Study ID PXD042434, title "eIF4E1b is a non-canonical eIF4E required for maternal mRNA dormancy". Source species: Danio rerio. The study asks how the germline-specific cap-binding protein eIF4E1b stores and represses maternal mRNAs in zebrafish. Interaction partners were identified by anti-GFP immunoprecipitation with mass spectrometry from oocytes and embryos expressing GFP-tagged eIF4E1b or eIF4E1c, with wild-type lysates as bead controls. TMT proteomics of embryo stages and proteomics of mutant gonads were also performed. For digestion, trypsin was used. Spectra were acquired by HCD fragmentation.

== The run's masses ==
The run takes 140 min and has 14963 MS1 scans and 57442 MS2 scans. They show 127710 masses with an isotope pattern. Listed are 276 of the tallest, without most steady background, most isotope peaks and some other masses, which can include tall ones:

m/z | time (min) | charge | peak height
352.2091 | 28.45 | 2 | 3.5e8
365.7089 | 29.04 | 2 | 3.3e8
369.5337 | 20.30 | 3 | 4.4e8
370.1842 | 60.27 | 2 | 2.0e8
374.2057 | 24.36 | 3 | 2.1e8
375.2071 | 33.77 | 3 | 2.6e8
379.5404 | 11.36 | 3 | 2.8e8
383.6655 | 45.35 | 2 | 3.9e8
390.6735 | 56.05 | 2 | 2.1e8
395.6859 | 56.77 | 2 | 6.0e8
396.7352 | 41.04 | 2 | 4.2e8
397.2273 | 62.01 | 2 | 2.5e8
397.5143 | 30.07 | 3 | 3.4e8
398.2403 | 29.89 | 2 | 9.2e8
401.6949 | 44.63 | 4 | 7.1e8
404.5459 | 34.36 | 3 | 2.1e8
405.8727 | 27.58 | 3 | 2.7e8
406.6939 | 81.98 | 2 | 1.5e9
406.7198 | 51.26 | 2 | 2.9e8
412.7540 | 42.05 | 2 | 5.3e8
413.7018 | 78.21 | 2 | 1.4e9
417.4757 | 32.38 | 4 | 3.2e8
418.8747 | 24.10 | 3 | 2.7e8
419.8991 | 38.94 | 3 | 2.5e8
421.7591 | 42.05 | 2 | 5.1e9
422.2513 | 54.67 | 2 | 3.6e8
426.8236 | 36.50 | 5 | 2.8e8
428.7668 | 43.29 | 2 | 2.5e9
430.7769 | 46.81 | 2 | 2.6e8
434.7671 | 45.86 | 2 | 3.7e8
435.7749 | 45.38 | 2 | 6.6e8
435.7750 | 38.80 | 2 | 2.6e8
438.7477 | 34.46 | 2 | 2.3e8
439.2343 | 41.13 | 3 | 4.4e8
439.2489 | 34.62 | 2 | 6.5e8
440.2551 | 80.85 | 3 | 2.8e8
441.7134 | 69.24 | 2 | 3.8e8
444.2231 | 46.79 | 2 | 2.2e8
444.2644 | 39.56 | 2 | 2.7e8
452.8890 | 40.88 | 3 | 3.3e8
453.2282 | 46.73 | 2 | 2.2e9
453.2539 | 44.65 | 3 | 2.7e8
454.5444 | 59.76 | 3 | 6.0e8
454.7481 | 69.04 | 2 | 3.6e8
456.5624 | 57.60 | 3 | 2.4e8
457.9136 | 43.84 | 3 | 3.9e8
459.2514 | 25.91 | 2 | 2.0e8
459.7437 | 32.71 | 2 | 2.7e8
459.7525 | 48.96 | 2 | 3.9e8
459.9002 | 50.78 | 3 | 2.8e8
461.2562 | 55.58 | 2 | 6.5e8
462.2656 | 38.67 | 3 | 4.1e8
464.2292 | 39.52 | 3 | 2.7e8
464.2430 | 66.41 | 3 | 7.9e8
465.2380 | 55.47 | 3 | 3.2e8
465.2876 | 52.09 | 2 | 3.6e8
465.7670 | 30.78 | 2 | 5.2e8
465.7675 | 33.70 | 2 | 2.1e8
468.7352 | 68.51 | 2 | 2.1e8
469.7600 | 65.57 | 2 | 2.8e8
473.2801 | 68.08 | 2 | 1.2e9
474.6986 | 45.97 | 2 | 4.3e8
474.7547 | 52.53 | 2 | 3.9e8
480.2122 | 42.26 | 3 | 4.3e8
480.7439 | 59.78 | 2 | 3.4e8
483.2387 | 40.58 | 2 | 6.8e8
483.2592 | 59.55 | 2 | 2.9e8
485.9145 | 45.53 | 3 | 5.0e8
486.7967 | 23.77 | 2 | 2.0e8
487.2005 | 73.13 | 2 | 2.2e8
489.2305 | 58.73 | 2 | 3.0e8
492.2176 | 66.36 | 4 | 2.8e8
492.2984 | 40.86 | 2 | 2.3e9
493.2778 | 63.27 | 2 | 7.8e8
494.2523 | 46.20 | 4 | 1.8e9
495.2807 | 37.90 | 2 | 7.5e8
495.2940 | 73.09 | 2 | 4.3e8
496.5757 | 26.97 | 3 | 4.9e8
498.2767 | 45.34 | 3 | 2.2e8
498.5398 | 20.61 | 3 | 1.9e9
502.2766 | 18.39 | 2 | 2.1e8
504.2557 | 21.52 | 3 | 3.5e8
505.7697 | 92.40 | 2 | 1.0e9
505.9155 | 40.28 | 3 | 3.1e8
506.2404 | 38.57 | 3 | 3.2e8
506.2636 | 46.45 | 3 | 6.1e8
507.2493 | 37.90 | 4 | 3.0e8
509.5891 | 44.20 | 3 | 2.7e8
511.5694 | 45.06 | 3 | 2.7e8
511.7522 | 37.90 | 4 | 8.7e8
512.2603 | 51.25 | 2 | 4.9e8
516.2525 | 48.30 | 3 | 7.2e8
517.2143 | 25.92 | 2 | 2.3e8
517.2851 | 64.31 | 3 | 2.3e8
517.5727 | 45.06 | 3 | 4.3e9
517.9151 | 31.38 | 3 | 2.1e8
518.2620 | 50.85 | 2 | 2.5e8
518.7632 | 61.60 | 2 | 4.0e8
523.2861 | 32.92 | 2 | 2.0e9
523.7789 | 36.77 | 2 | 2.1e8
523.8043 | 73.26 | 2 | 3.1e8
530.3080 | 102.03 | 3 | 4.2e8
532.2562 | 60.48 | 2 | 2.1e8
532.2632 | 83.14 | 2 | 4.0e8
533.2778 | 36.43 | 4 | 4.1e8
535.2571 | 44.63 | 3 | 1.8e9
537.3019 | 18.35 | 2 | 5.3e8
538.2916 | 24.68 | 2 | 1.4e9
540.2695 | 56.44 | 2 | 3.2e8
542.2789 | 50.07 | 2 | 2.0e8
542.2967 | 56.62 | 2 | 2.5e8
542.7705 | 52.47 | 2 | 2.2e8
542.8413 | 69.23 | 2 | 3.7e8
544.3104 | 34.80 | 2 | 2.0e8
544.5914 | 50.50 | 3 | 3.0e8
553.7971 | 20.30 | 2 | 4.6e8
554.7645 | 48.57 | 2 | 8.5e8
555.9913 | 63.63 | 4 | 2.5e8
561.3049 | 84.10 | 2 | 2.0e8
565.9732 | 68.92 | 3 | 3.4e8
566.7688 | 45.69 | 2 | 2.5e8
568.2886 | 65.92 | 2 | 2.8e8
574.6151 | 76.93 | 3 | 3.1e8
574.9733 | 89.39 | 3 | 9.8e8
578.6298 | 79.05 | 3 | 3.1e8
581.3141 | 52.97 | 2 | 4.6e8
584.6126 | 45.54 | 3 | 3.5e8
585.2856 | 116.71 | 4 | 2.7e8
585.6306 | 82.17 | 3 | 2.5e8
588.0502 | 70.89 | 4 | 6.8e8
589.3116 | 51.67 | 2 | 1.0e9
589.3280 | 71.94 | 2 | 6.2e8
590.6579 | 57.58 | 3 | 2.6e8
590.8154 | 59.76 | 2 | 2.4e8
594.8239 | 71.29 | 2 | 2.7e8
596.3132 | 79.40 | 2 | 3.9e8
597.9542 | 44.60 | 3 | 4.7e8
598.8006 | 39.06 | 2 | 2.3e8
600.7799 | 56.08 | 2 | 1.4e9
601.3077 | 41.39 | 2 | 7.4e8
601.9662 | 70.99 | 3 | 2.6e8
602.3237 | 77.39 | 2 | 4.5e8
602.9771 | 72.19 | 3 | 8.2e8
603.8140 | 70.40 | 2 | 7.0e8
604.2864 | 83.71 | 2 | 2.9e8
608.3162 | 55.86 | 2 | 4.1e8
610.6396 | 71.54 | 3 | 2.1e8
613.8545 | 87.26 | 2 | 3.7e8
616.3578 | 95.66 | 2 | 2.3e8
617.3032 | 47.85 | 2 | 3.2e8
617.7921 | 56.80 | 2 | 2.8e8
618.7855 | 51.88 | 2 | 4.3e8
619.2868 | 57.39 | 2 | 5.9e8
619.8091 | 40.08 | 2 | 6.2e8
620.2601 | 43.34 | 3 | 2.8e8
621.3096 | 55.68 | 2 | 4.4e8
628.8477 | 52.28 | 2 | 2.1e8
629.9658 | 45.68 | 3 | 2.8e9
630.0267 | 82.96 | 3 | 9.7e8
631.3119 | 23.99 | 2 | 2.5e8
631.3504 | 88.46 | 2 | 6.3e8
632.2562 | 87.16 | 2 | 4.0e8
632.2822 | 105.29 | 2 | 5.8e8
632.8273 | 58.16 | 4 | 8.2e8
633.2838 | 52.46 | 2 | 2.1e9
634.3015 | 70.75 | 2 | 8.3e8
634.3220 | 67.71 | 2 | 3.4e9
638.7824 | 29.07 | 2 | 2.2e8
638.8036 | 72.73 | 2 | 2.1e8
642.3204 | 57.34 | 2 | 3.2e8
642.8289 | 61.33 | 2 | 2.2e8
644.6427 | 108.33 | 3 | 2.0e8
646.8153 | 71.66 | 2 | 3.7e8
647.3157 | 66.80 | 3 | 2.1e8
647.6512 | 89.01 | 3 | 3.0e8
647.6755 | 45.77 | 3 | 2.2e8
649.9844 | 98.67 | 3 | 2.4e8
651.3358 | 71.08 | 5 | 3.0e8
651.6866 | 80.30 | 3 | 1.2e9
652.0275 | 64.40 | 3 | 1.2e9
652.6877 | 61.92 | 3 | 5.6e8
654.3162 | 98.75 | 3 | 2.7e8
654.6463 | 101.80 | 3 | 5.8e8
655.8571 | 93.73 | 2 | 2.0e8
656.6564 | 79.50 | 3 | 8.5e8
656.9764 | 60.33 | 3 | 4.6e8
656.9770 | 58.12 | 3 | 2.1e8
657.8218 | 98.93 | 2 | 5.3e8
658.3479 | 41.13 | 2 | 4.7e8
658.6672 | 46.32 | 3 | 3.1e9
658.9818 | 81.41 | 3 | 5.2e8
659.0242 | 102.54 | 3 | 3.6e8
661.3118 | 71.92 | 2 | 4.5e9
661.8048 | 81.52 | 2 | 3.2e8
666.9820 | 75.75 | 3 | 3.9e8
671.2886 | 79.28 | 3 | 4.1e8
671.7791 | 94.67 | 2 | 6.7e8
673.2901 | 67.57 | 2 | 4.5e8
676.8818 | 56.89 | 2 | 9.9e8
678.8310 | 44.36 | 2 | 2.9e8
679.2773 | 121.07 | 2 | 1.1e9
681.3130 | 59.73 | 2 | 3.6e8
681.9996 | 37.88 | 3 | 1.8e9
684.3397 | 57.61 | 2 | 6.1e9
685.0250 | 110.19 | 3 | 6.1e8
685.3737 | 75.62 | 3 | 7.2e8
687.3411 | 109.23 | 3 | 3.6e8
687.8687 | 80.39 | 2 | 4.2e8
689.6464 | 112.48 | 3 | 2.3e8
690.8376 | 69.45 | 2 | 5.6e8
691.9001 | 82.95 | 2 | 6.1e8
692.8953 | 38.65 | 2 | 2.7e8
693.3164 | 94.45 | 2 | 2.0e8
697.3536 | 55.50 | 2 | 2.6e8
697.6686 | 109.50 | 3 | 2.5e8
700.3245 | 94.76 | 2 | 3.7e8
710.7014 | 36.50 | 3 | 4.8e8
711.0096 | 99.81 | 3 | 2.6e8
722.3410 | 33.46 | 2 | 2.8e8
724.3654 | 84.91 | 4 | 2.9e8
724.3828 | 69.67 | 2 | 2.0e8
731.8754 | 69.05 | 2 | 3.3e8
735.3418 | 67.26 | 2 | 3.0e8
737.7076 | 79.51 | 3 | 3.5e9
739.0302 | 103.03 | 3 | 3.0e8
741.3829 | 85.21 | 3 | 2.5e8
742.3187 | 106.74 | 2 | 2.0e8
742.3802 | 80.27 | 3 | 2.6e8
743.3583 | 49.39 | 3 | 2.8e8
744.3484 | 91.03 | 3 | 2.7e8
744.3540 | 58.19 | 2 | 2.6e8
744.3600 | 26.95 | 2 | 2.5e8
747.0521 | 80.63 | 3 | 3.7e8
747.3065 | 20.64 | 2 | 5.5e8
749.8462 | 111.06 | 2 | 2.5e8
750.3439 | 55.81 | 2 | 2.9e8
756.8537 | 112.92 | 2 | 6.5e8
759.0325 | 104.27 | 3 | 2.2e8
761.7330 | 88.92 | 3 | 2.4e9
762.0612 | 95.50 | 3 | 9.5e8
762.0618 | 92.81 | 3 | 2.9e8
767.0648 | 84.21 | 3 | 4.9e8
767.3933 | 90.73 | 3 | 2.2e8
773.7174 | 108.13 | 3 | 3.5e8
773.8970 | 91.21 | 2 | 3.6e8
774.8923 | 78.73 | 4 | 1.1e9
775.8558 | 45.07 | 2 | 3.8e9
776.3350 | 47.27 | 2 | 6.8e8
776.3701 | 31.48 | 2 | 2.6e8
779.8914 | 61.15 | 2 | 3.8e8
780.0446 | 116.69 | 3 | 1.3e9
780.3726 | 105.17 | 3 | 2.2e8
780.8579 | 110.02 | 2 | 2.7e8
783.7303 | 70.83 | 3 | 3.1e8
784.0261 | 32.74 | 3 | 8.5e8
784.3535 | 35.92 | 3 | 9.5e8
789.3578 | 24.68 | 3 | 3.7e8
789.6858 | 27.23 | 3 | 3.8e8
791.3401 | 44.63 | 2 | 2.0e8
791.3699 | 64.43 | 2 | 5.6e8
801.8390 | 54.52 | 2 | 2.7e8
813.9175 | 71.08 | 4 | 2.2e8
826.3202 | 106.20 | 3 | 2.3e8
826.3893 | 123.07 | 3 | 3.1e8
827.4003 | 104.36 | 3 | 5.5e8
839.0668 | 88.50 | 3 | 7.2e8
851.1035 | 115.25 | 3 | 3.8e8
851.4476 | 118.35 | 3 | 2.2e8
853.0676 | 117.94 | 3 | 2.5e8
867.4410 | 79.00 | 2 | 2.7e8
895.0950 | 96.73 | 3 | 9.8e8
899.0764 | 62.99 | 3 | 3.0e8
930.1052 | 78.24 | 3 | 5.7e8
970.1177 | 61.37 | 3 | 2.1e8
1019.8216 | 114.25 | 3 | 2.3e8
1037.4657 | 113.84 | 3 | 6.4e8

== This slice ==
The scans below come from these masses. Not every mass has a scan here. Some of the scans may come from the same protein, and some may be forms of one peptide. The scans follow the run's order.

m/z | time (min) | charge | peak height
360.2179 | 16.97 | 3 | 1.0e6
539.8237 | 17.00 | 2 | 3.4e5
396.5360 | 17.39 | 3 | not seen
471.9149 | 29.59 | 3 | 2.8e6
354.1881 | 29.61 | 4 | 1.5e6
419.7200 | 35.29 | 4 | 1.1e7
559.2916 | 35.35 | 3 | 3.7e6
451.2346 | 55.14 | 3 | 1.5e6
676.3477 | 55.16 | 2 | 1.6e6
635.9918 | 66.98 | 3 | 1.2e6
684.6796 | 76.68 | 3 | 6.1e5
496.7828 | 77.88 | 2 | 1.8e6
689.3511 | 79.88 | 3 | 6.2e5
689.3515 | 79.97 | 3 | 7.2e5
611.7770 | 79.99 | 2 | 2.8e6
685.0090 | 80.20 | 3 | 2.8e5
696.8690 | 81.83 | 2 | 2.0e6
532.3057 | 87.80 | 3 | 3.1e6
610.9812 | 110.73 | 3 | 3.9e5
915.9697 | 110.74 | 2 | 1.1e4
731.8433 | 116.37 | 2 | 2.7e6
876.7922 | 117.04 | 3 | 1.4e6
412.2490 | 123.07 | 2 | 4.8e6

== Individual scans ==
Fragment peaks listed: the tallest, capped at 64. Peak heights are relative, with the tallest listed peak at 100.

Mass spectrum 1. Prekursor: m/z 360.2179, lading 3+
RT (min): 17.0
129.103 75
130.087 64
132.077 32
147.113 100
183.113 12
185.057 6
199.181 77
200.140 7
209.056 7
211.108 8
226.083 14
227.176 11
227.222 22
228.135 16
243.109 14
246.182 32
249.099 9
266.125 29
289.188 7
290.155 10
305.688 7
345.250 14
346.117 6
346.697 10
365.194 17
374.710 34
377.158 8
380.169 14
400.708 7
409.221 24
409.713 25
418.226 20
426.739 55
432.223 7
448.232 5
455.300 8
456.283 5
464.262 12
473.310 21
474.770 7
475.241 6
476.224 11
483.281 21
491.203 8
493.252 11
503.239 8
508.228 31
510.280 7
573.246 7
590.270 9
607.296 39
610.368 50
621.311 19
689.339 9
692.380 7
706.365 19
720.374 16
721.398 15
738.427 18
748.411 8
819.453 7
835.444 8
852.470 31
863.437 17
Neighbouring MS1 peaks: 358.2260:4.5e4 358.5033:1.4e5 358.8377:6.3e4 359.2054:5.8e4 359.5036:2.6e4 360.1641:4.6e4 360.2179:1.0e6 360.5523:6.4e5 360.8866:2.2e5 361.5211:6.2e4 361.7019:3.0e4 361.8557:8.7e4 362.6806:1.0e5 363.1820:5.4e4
Labelled peaks: y1-H2O (129.103), y1-NH3 (130.087), y1 (147.113), a2 (199.181), internal IN-CO (200.140), b2 (227.176), internal IN (228.135), internal NQ (243.109), y2 (246.182), internal QH (266.125), y5++ (305.688), y3 (345.250), internal HQV (365.194), internal NQH (380.169), y7-NH3++ (418.226), y7++ (426.739), y4-H2O (455.300), y4-NH3 (456.283), internal HQVV (464.262), y4 (473.310), y8-NH3++ (474.770), y8++ (483.281), internal INQH (493.252), internal NQHQ (508.228), y5 (610.368), y6-NH3 (721.398), y6 (738.427), y7-NH3 (835.444), y7 (852.470)
Peptide matches:
* IINQHQVVK, near certain, 99%

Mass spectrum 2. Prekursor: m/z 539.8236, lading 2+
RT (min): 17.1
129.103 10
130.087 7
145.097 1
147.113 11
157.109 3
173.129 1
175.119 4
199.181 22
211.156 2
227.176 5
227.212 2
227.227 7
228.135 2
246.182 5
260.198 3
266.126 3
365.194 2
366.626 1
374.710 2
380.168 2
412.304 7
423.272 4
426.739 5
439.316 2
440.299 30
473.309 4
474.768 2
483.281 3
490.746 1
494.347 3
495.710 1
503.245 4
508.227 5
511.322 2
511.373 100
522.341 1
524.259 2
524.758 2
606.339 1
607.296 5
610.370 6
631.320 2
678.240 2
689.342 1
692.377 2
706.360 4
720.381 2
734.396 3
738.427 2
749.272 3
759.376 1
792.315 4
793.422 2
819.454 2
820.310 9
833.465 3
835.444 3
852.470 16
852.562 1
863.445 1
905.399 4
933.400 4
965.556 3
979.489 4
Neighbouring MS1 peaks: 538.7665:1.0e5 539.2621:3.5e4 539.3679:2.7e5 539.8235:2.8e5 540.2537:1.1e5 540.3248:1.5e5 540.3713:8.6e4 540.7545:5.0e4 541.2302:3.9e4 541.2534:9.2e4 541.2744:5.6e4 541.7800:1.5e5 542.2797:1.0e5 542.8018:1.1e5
The same neutral mass as scan 1, in a different charge state and at about the same time. Recurring here: scan 1's y1, y2, y4, y5, y6, y7, y7++ and y8++.
Labelled peaks: y1-H2O (129.103), y1-NH3 (130.087), y1 (147.113), a2 (199.181), b2 (227.176), y2 (246.182), internal HQV (365.194), internal NQH (380.168), y7++ (426.739), y4 (473.309), y8-NH3++ (474.768), y8++ (483.281), internal NQHQ (508.227), b5 (606.339), y5 (610.370), b6 (734.396), y6 (738.427), b7 (833.465), y7-NH3 (835.444), y7 (852.470), y8 (965.556)
Peptide matches:
* IINQHQVVK, near certain, 99%

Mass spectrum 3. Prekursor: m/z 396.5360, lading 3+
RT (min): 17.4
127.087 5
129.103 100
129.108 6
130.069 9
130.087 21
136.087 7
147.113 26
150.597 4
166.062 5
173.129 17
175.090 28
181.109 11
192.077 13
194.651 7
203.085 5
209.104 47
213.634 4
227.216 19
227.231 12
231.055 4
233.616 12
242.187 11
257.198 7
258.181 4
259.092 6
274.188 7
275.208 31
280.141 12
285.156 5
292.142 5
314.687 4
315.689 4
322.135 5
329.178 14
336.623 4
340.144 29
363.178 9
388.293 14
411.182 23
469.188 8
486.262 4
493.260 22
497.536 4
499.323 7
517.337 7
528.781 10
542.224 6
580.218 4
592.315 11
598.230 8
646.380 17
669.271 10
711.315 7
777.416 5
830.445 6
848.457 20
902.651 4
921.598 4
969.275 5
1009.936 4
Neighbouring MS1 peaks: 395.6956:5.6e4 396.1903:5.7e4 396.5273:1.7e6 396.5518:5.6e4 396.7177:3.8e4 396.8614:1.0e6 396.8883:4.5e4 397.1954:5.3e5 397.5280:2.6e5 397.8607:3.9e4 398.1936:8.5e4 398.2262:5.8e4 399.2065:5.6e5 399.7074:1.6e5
Labelled peaks: y1-H2O (129.103), y1-NH3 (130.087), y1 (147.113), a2 (175.090), internal AH-CO (181.109), y3++ (194.651), b2 (203.085), internal AH (209.104), internal IK (242.187), y2-H2O (257.198), y2-NH3 (258.181), internal EE (259.092), y2 (275.208), internal AHA (280.141), y5-H2O++ (314.687), b3-H2O (322.135), y8+++ (329.178), b3 (340.144), y3 (388.293), b4 (411.182), internal HAME (469.188), y8++ (493.260), y4-H2O (499.323), y4 (517.337), y9++ (528.781), b5 (542.224), y5 (646.380), y6 (777.416), y7-H2O (830.445), y7 (848.457)
Peptide matches:
* MAHAMEEIKK, near certain, 99%

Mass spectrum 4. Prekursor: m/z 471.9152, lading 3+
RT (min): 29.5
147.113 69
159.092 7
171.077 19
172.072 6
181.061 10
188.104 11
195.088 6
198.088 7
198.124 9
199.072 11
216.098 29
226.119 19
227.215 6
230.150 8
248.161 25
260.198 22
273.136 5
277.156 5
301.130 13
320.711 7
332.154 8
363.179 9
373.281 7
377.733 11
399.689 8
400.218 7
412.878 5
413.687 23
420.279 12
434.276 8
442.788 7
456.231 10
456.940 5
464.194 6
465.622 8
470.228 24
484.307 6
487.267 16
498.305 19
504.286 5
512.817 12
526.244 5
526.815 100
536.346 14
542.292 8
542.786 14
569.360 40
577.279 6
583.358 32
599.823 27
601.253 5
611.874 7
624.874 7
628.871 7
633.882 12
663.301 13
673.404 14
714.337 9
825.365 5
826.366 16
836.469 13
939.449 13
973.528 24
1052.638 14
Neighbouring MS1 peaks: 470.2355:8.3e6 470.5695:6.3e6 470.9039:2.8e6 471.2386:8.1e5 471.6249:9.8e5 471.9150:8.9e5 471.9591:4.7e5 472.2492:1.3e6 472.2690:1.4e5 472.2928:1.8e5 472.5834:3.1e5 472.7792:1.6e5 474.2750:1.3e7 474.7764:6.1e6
Labelled peaks: y1 (147.113), a2 (188.104), b2-H2O (198.088), b2-NH3 (199.072), b2 (216.098), y2 (260.198), internal PQH (363.179), y3 (373.281), y9+++ (400.218), internal YHY (464.194), y7++ (487.267), internal PQHY (526.244), y4 (536.346), y8-NH3++ (542.786), internal YHYL (577.279), y9++ (599.823), internal HYHY (601.253), internal PQHYH (663.301), y5 (673.404), internal PQHYHY (826.366), y6 (836.469), y7 (973.528)
Peptide matches:
* TNPQHYHYLIK, near certain, 99%

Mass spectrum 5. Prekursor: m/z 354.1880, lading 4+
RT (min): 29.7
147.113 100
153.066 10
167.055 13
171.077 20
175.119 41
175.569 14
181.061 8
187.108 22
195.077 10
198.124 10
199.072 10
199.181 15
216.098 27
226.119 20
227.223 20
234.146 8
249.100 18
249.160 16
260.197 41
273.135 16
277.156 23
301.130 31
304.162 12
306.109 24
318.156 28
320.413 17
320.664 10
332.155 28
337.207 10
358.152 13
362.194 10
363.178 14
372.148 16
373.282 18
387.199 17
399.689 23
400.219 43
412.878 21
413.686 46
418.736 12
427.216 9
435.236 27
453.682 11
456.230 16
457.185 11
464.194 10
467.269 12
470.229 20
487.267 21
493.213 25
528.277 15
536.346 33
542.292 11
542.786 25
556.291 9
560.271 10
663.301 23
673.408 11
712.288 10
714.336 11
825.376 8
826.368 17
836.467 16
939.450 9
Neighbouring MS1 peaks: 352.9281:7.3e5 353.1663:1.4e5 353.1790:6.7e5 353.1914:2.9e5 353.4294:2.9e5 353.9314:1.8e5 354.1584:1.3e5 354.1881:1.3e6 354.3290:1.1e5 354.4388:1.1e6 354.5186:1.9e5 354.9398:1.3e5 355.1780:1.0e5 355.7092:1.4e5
Same neutral mass as scan 4, in a different charge state and at about the same time. Shared peaks include scan 4's y1, y2, y3, y4, y5, y6, y7++ and y9+++.
Labelled peaks: y1 (147.113), b2-NH3 (199.072), b2 (216.098), y2 (260.197), y5++ (337.207), internal PQH (363.178), y3 (373.282), y9+++ (400.219), y6++ (418.736), internal YHY (464.194), y7++ (487.267), y4 (536.346), y8-NH3++ (542.786), internal PQHYH (663.301), y5 (673.408), internal PQHYHY (826.368), y6 (836.467)
Peptide matches:
* TNPQHYHYLIK, near certain, 99%

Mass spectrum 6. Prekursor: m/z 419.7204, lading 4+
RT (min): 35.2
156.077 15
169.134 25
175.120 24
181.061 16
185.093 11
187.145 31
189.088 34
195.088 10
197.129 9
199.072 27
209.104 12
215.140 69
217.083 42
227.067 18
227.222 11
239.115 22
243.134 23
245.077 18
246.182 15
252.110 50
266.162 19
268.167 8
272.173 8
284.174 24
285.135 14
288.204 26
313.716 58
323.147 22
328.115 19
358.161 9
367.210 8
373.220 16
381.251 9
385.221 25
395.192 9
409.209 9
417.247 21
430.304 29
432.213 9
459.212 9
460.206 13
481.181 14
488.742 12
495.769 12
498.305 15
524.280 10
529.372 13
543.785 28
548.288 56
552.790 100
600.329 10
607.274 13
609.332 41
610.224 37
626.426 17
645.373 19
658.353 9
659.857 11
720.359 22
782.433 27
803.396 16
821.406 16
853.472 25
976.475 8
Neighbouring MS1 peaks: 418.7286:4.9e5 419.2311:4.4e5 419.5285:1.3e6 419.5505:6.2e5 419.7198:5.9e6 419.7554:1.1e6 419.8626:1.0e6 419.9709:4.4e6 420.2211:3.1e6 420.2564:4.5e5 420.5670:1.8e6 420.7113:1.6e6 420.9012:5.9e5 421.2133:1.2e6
Labelled peaks: a2 (215.140), b2 (243.134), y2-H2O (266.162), y2 (284.174), internal GGHA (323.147), b3 (358.161), y3-H2O (367.210), y3 (385.221), b4 (459.212), y8++ (495.769), y4 (498.305), y9++ (524.280), y10-H2O++ (543.785), y10++ (552.790), y11-H2O++ (600.329), y11++ (609.332), y5 (645.373), y12++ (659.857), y6 (782.433), y7 (853.472)
Peptide matches:
* LEDTLGGHAHFITHK, near certain, 99%
Likely interfering peptide: NHDNEVMELR, charge 3, m/z 419.53; its peaks: y1 (175.120), b2 (252.110), y2 (288.204), y3 (417.247), b4 (481.181), y4 (548.288), b5 (610.224)

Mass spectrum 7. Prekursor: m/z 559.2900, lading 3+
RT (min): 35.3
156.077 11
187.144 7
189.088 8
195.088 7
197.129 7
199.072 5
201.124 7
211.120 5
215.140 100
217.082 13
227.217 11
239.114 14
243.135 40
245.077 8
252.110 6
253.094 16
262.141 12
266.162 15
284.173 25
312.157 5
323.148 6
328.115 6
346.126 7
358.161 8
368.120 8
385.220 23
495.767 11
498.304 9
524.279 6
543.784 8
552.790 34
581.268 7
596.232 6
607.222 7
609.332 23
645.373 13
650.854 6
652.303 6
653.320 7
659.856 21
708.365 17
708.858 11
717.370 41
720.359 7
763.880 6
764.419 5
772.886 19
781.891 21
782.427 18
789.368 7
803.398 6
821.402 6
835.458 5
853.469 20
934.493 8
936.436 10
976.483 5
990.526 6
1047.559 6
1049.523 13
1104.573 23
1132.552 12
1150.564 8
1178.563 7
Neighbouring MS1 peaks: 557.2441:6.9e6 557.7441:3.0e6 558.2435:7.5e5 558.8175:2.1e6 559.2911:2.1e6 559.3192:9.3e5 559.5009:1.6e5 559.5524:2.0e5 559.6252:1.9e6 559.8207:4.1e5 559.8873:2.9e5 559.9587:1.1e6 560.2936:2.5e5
Same neutral mass as scan 6, at another charge and at about the same time. Recurring here: scan 6's y5, y6, y7, y8++, y9++, y10++, y11++ and y12++.
Labelled peaks: internal DT-CO (189.088), internal GH (195.088), internal DT-H2O (199.072), internal TH-CO (211.120), a2 (215.140), internal DT (217.082), internal TH (239.114), b2 (243.135), internal ED (245.077), internal GGH (252.110), y2-H2O (266.162), y2 (284.173), internal GGHA (323.148), internal EDT-H2O (328.115), internal EDT (346.126), b3 (358.161), y3 (385.220), y8++ (495.767), y4 (498.304), y9++ (524.279), y10-H2O++ (543.784), y10++ (552.790), y11++ (609.332), y5 (645.373), y12-H2O++ (650.854), y12++ (659.856), y13-H2O++ (708.365), y13-NH3++ (708.858), y13++ (717.370), y6-H2O (764.419), y14-H2O++ (772.886), y14++ (781.891), y6 (782.427), y7-H2O (835.458), y7 (853.469), y8 (990.526), y9 (1047.559), y10 (1104.573), a11 (1150.564), b11 (1178.563)
Peptide matches:
* LEDTLGGHAHFITHK, near certain, 99%

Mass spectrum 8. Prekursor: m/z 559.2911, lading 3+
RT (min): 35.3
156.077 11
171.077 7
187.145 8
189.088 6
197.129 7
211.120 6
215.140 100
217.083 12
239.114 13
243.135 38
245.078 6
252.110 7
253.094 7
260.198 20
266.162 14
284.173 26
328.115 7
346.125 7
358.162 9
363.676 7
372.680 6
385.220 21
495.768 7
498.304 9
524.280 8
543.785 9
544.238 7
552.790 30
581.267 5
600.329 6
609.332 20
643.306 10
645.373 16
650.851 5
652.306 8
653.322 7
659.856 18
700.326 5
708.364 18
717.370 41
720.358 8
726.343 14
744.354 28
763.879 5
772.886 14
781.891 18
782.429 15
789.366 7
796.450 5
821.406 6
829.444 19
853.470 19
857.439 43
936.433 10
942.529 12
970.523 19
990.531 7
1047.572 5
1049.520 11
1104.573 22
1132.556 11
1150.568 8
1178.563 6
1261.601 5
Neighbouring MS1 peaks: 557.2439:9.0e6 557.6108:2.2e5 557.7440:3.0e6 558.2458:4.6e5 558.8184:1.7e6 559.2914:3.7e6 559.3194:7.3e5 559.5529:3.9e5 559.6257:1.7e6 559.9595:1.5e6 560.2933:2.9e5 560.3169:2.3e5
Same neutral mass as scan 6, at another charge and at about the same time. The peaks in common include that scan's y5, y6, y7, y8++, y9++, y10++, y11++ and y12++.
Labelled peaks: internal DT-CO (189.088), internal TH-CO (211.120), a2 (215.140), internal DT (217.083), internal TH (239.114), b2 (243.135), internal ED (245.078), internal GGH (252.110), y2-H2O (266.162), y2 (284.173), internal EDT-H2O (328.115), internal EDT (346.125), b3 (358.162), y3 (385.220), y8++ (495.768), y4 (498.304), y9++ (524.280), y10-H2O++ (543.785), y10++ (552.790), y11-H2O++ (600.329), y11++ (609.332), y5 (645.373), y12-H2O++ (650.851), y12++ (659.856), y13-H2O++ (708.364), y13++ (717.370), y14-H2O++ (772.886), y14++ (781.891), y6 (782.429), y7 (853.470), y8 (990.531), y10 (1104.573), a11 (1150.568), b11 (1178.563)
Peptide matches:
* LEDTLGGHAHFITHK, near certain, 99%

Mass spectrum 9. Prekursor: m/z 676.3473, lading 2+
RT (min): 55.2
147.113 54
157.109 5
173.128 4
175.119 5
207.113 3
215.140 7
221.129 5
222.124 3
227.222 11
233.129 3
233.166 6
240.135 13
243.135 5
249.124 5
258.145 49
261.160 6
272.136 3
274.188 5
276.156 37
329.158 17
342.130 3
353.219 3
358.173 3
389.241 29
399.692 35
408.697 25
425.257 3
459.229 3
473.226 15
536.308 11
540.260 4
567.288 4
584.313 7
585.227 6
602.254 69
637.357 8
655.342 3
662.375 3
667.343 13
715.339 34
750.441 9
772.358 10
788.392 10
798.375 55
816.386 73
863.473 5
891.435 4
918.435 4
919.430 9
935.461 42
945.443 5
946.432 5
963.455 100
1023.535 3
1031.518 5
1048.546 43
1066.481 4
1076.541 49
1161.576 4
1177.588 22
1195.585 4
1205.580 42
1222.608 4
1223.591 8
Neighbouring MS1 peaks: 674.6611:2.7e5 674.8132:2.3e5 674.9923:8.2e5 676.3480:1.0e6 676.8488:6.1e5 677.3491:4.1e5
Labelled peaks: y1 (147.113), internal IT (215.140), internal TF-CO (221.129), internal FL-CO (233.166), internal LE (243.135), internal TF (249.124), y2-H2O (258.145), internal FL (261.160), y2 (276.156), b3 (329.158), b7++ (358.173), y3 (389.241), b8-H2O++ (399.692), b8++ (408.697), b9-H2O++ (473.226), y4 (536.308), b6-NH3 (585.227), b6 (602.254), y5 (637.357), p-H2O++ (667.343), b7 (715.339), y6 (750.441), a8 (788.392), b8-H2O (798.375), b8 (816.386), a9 (935.461), b9-H2O (945.443), b9-NH3 (946.432), b9 (963.455), y9 (1023.535), a10 (1048.546), b10 (1076.541), a11 (1177.588), y11 (1195.585), b11 (1205.580)
Peptide matches:
* RGDASDITFLEK, near certain, 99%

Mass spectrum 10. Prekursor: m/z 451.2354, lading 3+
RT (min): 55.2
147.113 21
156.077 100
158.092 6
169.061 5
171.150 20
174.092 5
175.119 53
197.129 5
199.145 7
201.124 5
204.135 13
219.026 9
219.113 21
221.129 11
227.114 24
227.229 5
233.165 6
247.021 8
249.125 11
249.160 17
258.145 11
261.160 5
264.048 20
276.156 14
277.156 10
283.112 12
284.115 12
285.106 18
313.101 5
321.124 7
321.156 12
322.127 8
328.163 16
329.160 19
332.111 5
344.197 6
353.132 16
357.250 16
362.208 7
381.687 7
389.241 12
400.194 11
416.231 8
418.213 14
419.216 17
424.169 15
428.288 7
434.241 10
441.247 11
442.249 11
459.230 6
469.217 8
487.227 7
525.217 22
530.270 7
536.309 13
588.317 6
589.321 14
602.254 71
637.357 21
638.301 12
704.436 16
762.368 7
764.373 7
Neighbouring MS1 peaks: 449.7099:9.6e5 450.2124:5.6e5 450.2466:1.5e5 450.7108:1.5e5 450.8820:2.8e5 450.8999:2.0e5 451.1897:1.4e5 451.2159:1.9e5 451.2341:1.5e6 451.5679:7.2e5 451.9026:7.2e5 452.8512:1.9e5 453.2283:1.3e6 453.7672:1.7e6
The same neutral mass as scan 9, in a different charge state and at about the same time. The peaks in common include that scan's b3, b6, y1, y2, y3, y4 and y5.
Labelled peaks: y1 (147.113), b3-H2O++ (156.077), y2-H2O (258.145), y2 (276.156), b3 (329.160), internal ITF-H2O (344.197), internal ITF (362.208), y3 (389.241), b4 (400.194), a5 (459.230), b5-H2O (469.217), b5 (487.227), y4 (536.309), b6 (602.254), y5 (637.357)
Peptide matches:
* RGDASDITFLEK, near certain, 99%

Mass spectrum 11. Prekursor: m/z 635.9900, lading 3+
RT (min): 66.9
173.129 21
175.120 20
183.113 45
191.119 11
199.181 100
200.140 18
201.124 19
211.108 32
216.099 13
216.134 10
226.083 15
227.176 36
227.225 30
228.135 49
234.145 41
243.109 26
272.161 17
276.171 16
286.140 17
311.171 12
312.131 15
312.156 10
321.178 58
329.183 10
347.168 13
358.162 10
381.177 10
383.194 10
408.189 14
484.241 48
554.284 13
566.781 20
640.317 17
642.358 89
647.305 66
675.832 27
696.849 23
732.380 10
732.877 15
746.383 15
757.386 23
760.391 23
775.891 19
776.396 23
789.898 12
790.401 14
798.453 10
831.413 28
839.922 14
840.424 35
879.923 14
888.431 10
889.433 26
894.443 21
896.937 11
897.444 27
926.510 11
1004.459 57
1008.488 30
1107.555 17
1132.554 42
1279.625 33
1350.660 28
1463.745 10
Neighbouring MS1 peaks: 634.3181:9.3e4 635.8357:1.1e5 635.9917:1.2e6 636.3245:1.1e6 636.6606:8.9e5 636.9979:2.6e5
Labelled peaks: internal SL-CO (173.129), internal SL-H2O (183.113), a2 (200.140), internal SL (201.124), b2-NH3 (211.108), internal QS (216.099), y2-H2O (216.134), b2 (228.135), y2 (234.145), internal NQ (243.109), internal SLA (272.161), internal FK (276.171), internal QSL-H2O (311.171), y3 (321.178), internal QSL (329.183), internal DEI (358.162), y4 (484.241), y9++ (566.781), y10++ (640.317), y5 (647.305), y11++ (675.832), y12++ (732.380), y12++ M+1 (732.877), b7-NH3 (757.386), y6 (760.391), y13++ (775.891), y13++ M+1 (776.396), y14-NH3++ (831.413), y14++ (839.922), y15-NH3++ (888.431), y7 (889.433), y15++ (896.937), y8 (1004.459), y9 (1132.554), y10 (1279.625), y11 (1350.660), y12 (1463.745)
Peptide matches:
* LNQSLAFKDEIYYSSK, near certain, 99%
Likely interfering peptide: LITSVGEVVNHDPVVGDR, charge 3, m/z 636.01; its peaks: y1 (175.120), b2 (227.176), y3 (347.168), y6 (642.358), y8 (894.443), y9 (1008.488), y10 (1107.555)

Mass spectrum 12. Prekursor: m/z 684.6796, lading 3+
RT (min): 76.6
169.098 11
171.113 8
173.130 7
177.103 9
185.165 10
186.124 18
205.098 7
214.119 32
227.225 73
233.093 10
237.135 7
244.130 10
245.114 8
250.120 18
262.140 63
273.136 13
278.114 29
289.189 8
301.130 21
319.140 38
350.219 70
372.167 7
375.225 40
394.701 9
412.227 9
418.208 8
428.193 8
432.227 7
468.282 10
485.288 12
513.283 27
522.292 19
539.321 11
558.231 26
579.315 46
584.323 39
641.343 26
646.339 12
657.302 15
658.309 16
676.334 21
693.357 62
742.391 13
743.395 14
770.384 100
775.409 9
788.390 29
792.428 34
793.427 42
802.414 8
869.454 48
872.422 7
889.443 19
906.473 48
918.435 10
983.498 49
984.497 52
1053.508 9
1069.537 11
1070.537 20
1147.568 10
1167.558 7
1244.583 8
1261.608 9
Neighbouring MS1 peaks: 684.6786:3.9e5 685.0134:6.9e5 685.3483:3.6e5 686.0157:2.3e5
Labelled peaks: internal GF-CO (177.103), a2 (185.165), internal VN-CO (186.124), internal GF (205.098), internal VN (214.119), internal VH (237.135), y2-H2O (244.130), y2-NH3 (245.114), internal NY-CO (250.120), y2 (262.140), internal HY-CO (273.136), internal NY (278.114), internal HY (301.130), internal NGF (319.140), b3 (350.219), internal HYA (372.167), y3 (375.225), internal VNGF (418.208), internal NGFL (432.227), a4 (485.288), b4 (513.283), y4 (522.292), y5 (579.315), b5 (584.323), b6 (641.343), y6-NH3 (676.334), y6 (693.357), a7 (742.391), b7 (770.384), y7-NH3 (775.409), y7 (792.428), b8 (869.454), y8-NH3 (889.443), y8 (906.473), b9 (983.498), b9 M+1 (984.497), y9 (1069.537)
Peptide matches:
* LVHYAGEVNYNVNGFLDK, near certain, 99%

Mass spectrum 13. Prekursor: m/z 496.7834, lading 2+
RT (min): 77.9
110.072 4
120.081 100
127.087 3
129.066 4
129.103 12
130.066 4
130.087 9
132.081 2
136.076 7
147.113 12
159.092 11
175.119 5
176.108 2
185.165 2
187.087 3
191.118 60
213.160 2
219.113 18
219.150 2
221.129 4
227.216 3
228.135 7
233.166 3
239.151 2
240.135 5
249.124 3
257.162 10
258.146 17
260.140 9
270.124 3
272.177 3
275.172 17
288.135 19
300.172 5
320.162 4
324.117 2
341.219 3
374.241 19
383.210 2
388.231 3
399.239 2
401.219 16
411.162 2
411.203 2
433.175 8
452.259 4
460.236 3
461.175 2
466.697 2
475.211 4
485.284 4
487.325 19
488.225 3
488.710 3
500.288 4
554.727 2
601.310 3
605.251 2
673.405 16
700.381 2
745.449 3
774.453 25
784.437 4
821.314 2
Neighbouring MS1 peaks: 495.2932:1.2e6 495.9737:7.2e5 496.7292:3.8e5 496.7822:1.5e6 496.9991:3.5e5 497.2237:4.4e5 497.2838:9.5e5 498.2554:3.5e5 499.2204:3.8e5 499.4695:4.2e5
Labelled peaks: immonium F (120.081), y1-H2O (129.103), y1-NH3 (130.087), y1 (147.113), immonium W (159.092), internal LV-CO (185.165), a2 (191.118), internal LV (213.160), b2 (219.113), internal FT-CO (221.129), internal VQ (228.135), internal FT (249.124), y2-H2O (257.162), y2-NH3 (258.146), internal TW-CO (260.140), internal TW-H2O (270.124), internal WL-CO (272.177), y2 (275.172), internal TW (288.135), internal WL (300.172), b3 (320.162), internal LVQ (341.219), y3 (374.241), internal TWL-H2O (383.210), internal WLV (399.239), internal TWL (401.219), y7-H2O++ (452.259), y4 (487.325), internal TWLV (500.288), b5-H2O (601.310), y5 (673.405), b6-H2O (700.381), y6 (774.453)
Peptide matches:
* AFTWLVQK, near certain, 99%

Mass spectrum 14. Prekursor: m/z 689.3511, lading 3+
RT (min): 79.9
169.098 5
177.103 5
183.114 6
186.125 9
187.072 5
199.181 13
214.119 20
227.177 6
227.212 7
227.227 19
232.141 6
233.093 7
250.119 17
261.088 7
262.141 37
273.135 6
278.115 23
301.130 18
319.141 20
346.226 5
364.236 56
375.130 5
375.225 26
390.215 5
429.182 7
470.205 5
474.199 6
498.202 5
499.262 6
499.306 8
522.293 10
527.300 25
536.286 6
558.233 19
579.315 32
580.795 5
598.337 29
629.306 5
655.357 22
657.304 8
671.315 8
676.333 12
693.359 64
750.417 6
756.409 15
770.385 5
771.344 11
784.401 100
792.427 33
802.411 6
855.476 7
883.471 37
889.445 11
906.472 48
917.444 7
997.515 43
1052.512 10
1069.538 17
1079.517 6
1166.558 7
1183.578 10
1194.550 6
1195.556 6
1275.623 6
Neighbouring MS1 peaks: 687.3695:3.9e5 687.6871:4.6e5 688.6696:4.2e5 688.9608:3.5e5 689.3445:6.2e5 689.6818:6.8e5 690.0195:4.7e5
Labelled peaks: nothing assigned
Peptide matches: not identified

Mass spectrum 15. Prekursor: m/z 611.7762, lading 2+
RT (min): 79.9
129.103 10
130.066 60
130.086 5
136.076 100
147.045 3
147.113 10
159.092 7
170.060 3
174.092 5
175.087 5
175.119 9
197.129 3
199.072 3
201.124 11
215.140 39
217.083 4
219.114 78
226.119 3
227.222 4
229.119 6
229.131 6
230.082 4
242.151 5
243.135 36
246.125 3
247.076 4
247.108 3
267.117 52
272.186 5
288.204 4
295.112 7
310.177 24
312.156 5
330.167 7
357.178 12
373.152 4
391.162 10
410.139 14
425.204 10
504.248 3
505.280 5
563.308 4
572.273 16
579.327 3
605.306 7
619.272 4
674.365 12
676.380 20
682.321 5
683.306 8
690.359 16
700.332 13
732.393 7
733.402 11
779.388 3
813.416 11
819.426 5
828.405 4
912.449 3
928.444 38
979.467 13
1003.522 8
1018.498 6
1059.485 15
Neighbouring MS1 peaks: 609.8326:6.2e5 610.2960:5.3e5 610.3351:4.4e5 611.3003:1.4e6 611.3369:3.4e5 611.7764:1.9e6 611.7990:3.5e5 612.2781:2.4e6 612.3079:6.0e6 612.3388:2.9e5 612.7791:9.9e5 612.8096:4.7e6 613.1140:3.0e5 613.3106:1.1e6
Labelled peaks: y1-H2O (129.103), y1-NH3 (130.086), immonium Y (136.076), y1 (147.113), a2 (267.117), b2 (295.112), y2 (310.177), internal DIQ (357.178), internal QFD (391.162), b3 (410.139), y3 (425.204), internal DIQF (504.248), y4 (572.273), y5-H2O (682.321), y5-NH3 (683.306), y5 (700.332), y6 (813.416), y7 (928.444), y8 (1059.485)
Peptide matches:
* YMDIQFDYK, near certain, 99%

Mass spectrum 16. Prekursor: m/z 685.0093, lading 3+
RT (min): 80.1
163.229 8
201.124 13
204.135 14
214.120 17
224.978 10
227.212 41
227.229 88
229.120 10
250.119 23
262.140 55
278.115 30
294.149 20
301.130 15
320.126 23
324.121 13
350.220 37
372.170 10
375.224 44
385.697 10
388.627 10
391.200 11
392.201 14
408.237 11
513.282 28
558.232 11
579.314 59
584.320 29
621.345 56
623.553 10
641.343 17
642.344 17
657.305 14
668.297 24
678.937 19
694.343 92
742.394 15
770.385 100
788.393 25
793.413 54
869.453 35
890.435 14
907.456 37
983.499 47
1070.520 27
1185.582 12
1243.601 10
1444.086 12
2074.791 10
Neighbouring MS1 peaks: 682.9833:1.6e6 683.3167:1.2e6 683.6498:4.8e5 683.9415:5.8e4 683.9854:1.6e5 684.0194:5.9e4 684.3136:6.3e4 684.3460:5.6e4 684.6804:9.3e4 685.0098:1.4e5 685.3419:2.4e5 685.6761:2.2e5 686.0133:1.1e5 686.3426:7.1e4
Compared with scan 12, this peptide measures about 0.99 Da heavier. Recurring here: that scan's b5, b6, b7, b8, b9, y2, y3 and y5. Moved by the same mass: scan 12's y6 to 694.343, y7 to 793.413, y8 to 907.456, y9 to 1070.520.
Labelled peaks: internal EV-CO (201.124), internal VN (214.120), internal EV (229.120), internal NY-CO (250.119), y2 (262.140), internal NY (278.115), internal HY (301.130), internal N(+0.98)GF (320.126), b3 (350.220), internal HYA (372.170), y3 (375.224), b7++ (385.697), b4 (513.282), y5 (579.314), b5 (584.320), b6 (641.343), y6 (694.343), a7 (742.394), b7 (770.385), y7 (793.413), b8 (869.453), y8-NH3 (890.435), y8 (907.456), b9 (983.499), y9 (1070.520)
Peptide matches:
* LVHYAGEVNYNVN(+0.98)GFLDK, near certain, 99%

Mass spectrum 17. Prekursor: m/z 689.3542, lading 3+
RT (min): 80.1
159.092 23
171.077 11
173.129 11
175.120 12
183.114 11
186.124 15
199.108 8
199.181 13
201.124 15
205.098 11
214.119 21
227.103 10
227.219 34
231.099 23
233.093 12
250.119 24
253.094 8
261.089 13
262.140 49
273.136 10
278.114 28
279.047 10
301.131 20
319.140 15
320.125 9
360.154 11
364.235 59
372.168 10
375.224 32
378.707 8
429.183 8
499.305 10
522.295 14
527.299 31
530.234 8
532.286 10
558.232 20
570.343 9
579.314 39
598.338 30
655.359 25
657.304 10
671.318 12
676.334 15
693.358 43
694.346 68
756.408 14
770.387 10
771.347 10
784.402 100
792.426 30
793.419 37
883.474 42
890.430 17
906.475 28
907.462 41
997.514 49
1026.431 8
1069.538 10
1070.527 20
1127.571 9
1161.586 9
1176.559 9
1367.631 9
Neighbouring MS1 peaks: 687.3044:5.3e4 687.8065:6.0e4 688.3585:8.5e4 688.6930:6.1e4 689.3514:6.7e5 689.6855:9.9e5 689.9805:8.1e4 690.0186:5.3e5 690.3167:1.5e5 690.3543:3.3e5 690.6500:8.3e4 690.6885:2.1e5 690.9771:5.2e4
Labelled peaks: nothing assigned
Peptide matches: no reliable match

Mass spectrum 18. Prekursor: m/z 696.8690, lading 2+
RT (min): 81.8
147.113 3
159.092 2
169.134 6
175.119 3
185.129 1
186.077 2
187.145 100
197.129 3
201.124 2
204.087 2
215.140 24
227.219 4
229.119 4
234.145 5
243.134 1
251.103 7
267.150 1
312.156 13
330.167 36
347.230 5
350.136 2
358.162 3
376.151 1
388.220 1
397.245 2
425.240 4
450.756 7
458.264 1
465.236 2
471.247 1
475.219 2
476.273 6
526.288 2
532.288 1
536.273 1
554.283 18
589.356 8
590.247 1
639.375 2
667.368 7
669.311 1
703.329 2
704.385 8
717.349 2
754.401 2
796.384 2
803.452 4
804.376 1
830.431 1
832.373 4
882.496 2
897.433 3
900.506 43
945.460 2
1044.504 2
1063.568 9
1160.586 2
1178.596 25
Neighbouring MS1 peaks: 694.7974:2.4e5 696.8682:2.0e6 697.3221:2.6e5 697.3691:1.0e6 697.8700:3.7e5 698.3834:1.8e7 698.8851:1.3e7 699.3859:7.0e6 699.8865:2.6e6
Labelled peaks: y1 (147.113), a2 (187.145), b2-H2O (197.129), internal IS (201.124), b2 (215.140), internal ID (229.119), y2 (234.145), internal LE (243.134), b3-H2O (312.156), b3 (330.167), y3 (347.230), internal DLE (358.162), internal DYP (376.151), internal PVDL (425.240), y8++ (450.756), y4-H2O (458.264), internal DLEI (471.247), b4-H2O (475.219), y4 (476.273), y9++ (532.288), internal PVDLE (554.283), y5 (589.356), internal PVDLEI (667.368), y6 (704.385), y7 (803.452), b7 (804.376), y8-H2O (882.496), y8 (900.506), y9 (1063.568), y10-H2O (1160.586), y10 (1178.596)
Peptide matches:
* TIDYPVDLEISK, near certain, 99%

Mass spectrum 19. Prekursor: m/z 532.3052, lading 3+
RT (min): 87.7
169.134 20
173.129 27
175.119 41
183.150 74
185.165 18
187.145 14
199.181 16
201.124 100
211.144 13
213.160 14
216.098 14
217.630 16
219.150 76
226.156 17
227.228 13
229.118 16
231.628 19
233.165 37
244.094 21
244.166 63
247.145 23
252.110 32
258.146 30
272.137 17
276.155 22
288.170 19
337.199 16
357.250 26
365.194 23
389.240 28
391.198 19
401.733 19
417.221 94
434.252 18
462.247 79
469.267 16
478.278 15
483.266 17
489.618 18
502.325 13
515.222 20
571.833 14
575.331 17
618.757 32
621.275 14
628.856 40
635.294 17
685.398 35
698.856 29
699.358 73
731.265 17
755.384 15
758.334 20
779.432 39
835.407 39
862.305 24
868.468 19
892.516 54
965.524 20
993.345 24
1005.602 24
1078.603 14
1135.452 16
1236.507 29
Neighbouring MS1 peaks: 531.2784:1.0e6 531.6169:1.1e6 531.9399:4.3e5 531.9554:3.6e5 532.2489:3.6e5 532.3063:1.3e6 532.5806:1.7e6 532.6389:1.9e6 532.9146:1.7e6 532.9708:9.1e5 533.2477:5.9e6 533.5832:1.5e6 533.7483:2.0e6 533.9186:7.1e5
Labelled peaks: y2-H2O (258.146), y2 (276.155), y3 (389.240), y13+++ (489.618), y4 (502.325), y9++ (571.833), y11++ (628.856), y12++ (685.398), y6 (779.432), y7 (892.516), y8 (1005.602)
Peptide matches:
* GAPIGGHILNYLLEK, near certain, 99%

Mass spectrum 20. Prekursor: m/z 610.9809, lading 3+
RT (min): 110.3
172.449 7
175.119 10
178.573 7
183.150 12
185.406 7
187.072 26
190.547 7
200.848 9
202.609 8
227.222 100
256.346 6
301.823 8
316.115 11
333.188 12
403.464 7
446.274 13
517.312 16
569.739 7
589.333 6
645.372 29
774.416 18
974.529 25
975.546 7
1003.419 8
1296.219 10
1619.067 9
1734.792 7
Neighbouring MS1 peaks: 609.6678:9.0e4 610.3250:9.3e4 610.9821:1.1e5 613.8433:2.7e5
Labelled peaks: y1 (175.119), b2 (187.072), b3 (316.115), y3 (333.188), y4 (446.274), y5 (517.312), y6 (645.372), y7 (774.416), y9 (974.529)
Peptide matches:
* GEEMISPLSLEQALSAR, near certain, 99%

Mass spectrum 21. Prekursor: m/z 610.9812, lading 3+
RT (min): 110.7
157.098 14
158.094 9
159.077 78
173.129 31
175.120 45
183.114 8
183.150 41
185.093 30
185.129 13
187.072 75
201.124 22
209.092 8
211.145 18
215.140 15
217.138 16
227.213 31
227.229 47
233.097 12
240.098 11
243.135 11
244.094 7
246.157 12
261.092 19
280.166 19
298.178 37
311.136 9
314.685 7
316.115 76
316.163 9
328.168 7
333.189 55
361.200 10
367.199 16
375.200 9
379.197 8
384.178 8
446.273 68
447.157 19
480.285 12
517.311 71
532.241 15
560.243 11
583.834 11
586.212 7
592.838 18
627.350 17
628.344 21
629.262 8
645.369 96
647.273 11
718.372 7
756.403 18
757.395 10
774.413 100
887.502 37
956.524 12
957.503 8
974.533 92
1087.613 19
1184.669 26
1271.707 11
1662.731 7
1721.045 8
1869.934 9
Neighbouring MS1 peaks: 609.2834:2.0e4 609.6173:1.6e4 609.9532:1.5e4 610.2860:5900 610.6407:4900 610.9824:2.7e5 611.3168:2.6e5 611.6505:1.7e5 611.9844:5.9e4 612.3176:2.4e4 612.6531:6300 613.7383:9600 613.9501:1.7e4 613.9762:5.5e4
The same precursor as scan 20 and at about the same time. The peaks in common include scan 20's b3, y1, y3, y4, y5, y6, y7 and y9.
Labelled peaks: internal SP-CO (157.098), y1-NH3 (158.094), a2 (159.077), internal IS-CO (173.129), y1 (175.120), internal IS-H2O (183.114), internal PL-CO (183.150), internal SP (185.093), internal AL (185.129), b2 (187.072), internal IS (201.124), internal PL (211.145), internal LE-CO (215.140), internal EM-CO (233.097), internal LE (243.135), y2 (246.157), internal EM (261.092), internal ISP-H2O (280.166), internal ISP (298.178), b3 (316.115), y3-NH3 (316.163), y3 (333.189), y7-NH3++ (379.197), y4 (446.273), b4 (447.157), y5 (517.311), b5 (560.243), y11-H2O++ (583.834), y11++ (592.838), y6-NH3 (628.344), b6-H2O (629.262), y6 (645.369), b6 (647.273), y7-H2O (756.403), y7 (774.413), y8 (887.502), y9-H2O (956.524), y9-NH3 (957.503), y9 (974.533), y10 (1087.613), y11 (1184.669), y12 (1271.707)
Peptide matches:
* GEEMISPLSLEQALSAR, near certain, 99%

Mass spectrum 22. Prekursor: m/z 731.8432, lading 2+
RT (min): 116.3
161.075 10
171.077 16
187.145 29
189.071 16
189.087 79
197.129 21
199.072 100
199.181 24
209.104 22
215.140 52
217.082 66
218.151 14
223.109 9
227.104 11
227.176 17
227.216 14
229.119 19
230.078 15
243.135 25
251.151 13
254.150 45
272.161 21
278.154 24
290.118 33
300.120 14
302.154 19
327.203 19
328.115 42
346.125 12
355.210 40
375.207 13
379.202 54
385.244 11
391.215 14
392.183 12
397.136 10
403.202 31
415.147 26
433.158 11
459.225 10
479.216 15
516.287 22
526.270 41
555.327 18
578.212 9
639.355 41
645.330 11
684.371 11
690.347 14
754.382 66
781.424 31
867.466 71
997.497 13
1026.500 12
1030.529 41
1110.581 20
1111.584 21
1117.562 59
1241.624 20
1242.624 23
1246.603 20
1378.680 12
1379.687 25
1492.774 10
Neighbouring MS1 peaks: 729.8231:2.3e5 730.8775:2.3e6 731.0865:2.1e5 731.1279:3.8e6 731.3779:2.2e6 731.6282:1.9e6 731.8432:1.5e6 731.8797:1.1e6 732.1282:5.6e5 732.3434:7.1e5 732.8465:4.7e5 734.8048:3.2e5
Labelled peaks: a2 (189.087), b2-H2O (199.072), b2 (217.082), internal LD (229.119), y2 (278.154), b3-H2O (328.115), b3 (346.125), y3 (379.202), internal YLD (392.183), b4-H2O (415.147), b4 (433.158), internal SYLD (479.216), y4 (526.270), b5-H2O (578.212), y5 (639.355), y6 (754.382), y7 (867.466), y8 (1030.529), y9 (1117.562), y10 (1246.603)
Peptide matches:
* DTESYLDLFTMK, near certain, 99%
Likely interfering peptide: ITGMLLEIDNSELLHMLESPESLHAK, charge 4, m/z 730.88; its peaks: b2 (215.140), y2 (218.151), b3 (272.161), y3 (355.210), b4 (403.202), b5 (516.287), y5 (555.327), y6 (684.371), y7 (781.424), y9 (997.497), y10 (1110.581), y11 (1241.624), y12 (1378.680)

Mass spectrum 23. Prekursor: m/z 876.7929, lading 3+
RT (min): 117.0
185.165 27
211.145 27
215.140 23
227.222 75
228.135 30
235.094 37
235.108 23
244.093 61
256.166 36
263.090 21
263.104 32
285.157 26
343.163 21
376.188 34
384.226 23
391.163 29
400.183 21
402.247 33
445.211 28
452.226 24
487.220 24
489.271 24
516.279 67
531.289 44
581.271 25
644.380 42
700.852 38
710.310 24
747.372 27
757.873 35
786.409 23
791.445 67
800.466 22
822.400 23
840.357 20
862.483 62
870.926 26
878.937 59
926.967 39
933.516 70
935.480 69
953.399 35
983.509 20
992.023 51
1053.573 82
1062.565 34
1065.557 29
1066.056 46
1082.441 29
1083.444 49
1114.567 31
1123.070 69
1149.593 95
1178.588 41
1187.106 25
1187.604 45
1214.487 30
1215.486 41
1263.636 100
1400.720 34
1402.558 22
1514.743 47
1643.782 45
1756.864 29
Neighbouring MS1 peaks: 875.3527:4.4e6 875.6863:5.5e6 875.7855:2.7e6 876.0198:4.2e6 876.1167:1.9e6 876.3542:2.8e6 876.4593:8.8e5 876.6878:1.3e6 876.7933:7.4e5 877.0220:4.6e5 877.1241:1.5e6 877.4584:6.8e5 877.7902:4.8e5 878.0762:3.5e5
Labelled peaks: internal VQ (228.135), internal DF-CO (235.108), internal QD (244.093), b3 (256.166), internal DF (263.104), internal GVQ (285.157), internal VQD (343.163), internal DFL (376.188), b4 (384.226), internal QDF (391.163), internal GVQD (400.183), y3 (402.247), internal DFLL (489.271), y4 (531.289), y5 (644.380), y12++ (700.852), y13++ (757.873), y6 (791.445), y14++ (822.400), y7 (862.483), y15++ (878.937), y16-NH3++ (926.967), y8 (933.516), y16++ (935.480), y17-NH3++ (983.509), y17++ (992.023), y9 (1062.565), y18++ (1065.557), y18++ M+1 (1066.056), y19-NH3++ (1114.567), y19++ (1123.070), y10 (1149.593), y20-NH3++ (1178.588), y20++ (1187.106), y20++ M+1 (1187.604), y11 (1263.636), y13 (1514.743), y14 (1643.782), y15 (1756.864)
Peptide matches:
* VGVQDFLLLENHNSEAAFIENLR, very likely, 90%
Likely interfering peptide: EGDANPFAEYMWMENEEEYNR, charge 3, m/z 875.35; its peaks: y3 (452.226), y4 (581.271), y5 (710.310), y7 (953.399), y8 (1082.441)

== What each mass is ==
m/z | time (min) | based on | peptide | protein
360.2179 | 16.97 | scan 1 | IINQHQVVK | usp10
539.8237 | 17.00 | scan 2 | IINQHQVVK | usp10
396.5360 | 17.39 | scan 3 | MAHAMEEIKK | khdrbs1b
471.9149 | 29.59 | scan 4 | TNPQHYHYLIK | myo1c
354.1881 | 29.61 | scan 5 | TNPQHYHYLIK | myo1c
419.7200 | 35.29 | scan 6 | LEDTLGGHAHFITHK | myo1c
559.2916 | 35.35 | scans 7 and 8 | LEDTLGGHAHFITHK | myo1c
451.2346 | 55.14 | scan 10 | RGDASDITFLEK | myo1c
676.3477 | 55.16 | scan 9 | RGDASDITFLEK | myo1c
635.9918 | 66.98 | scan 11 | LNQSLAFKDEIYYSSK | a variant or close relative of myo1c
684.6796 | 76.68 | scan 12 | LVHYAGEVNYNVNGFLDK | myo1c
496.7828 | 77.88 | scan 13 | AFTWLVQK | myo1c
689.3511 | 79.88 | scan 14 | unassigned | -
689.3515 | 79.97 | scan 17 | unassigned | -
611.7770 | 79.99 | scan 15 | YMDIQFDYK | myo1c
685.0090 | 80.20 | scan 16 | LVHYAGEVNYNVN(+0.98)GFLDK | myo1c
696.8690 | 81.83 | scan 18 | TIDYPVDLEISK | usp10
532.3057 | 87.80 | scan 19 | GAPIGGHILNYLLEK | myo1c
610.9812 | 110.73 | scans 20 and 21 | GEEMISPLSLEQALSAR | myo1c
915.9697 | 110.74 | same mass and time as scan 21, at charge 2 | GEEMISPLSLEQALSAR | myo1c
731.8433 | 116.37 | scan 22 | DTESYLDLFTMK | khdrbs1b
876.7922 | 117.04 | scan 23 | VGVQDFLLLENHNSEAAFIENLR | myo1c
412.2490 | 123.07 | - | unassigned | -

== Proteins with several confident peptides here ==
- Scans 1, 2 and 18: 2 peptides of Ubiquitin carboxyl-terminal hydrolase (usp10, A0A0R4IVE2). These scans cover residues 770-781 and 839-847 of its 865 residues.
- Scans 3 and 22: 2 peptides of KH domain-containing, RNA-binding, signal transduction-associated protein 1 (khdrbs1b, Q6NW62). These scans cover residues 44-55 and 147-156 of its 352 residues.
- Scans 4, 5, 6, 7, 8, 9, 10, 11, 12, 13, 15, 16, 19, 20, 21 and 23: 10 peptides of Unconventional myosin-Ic (myo1c, A5PF48) or of its close relatives.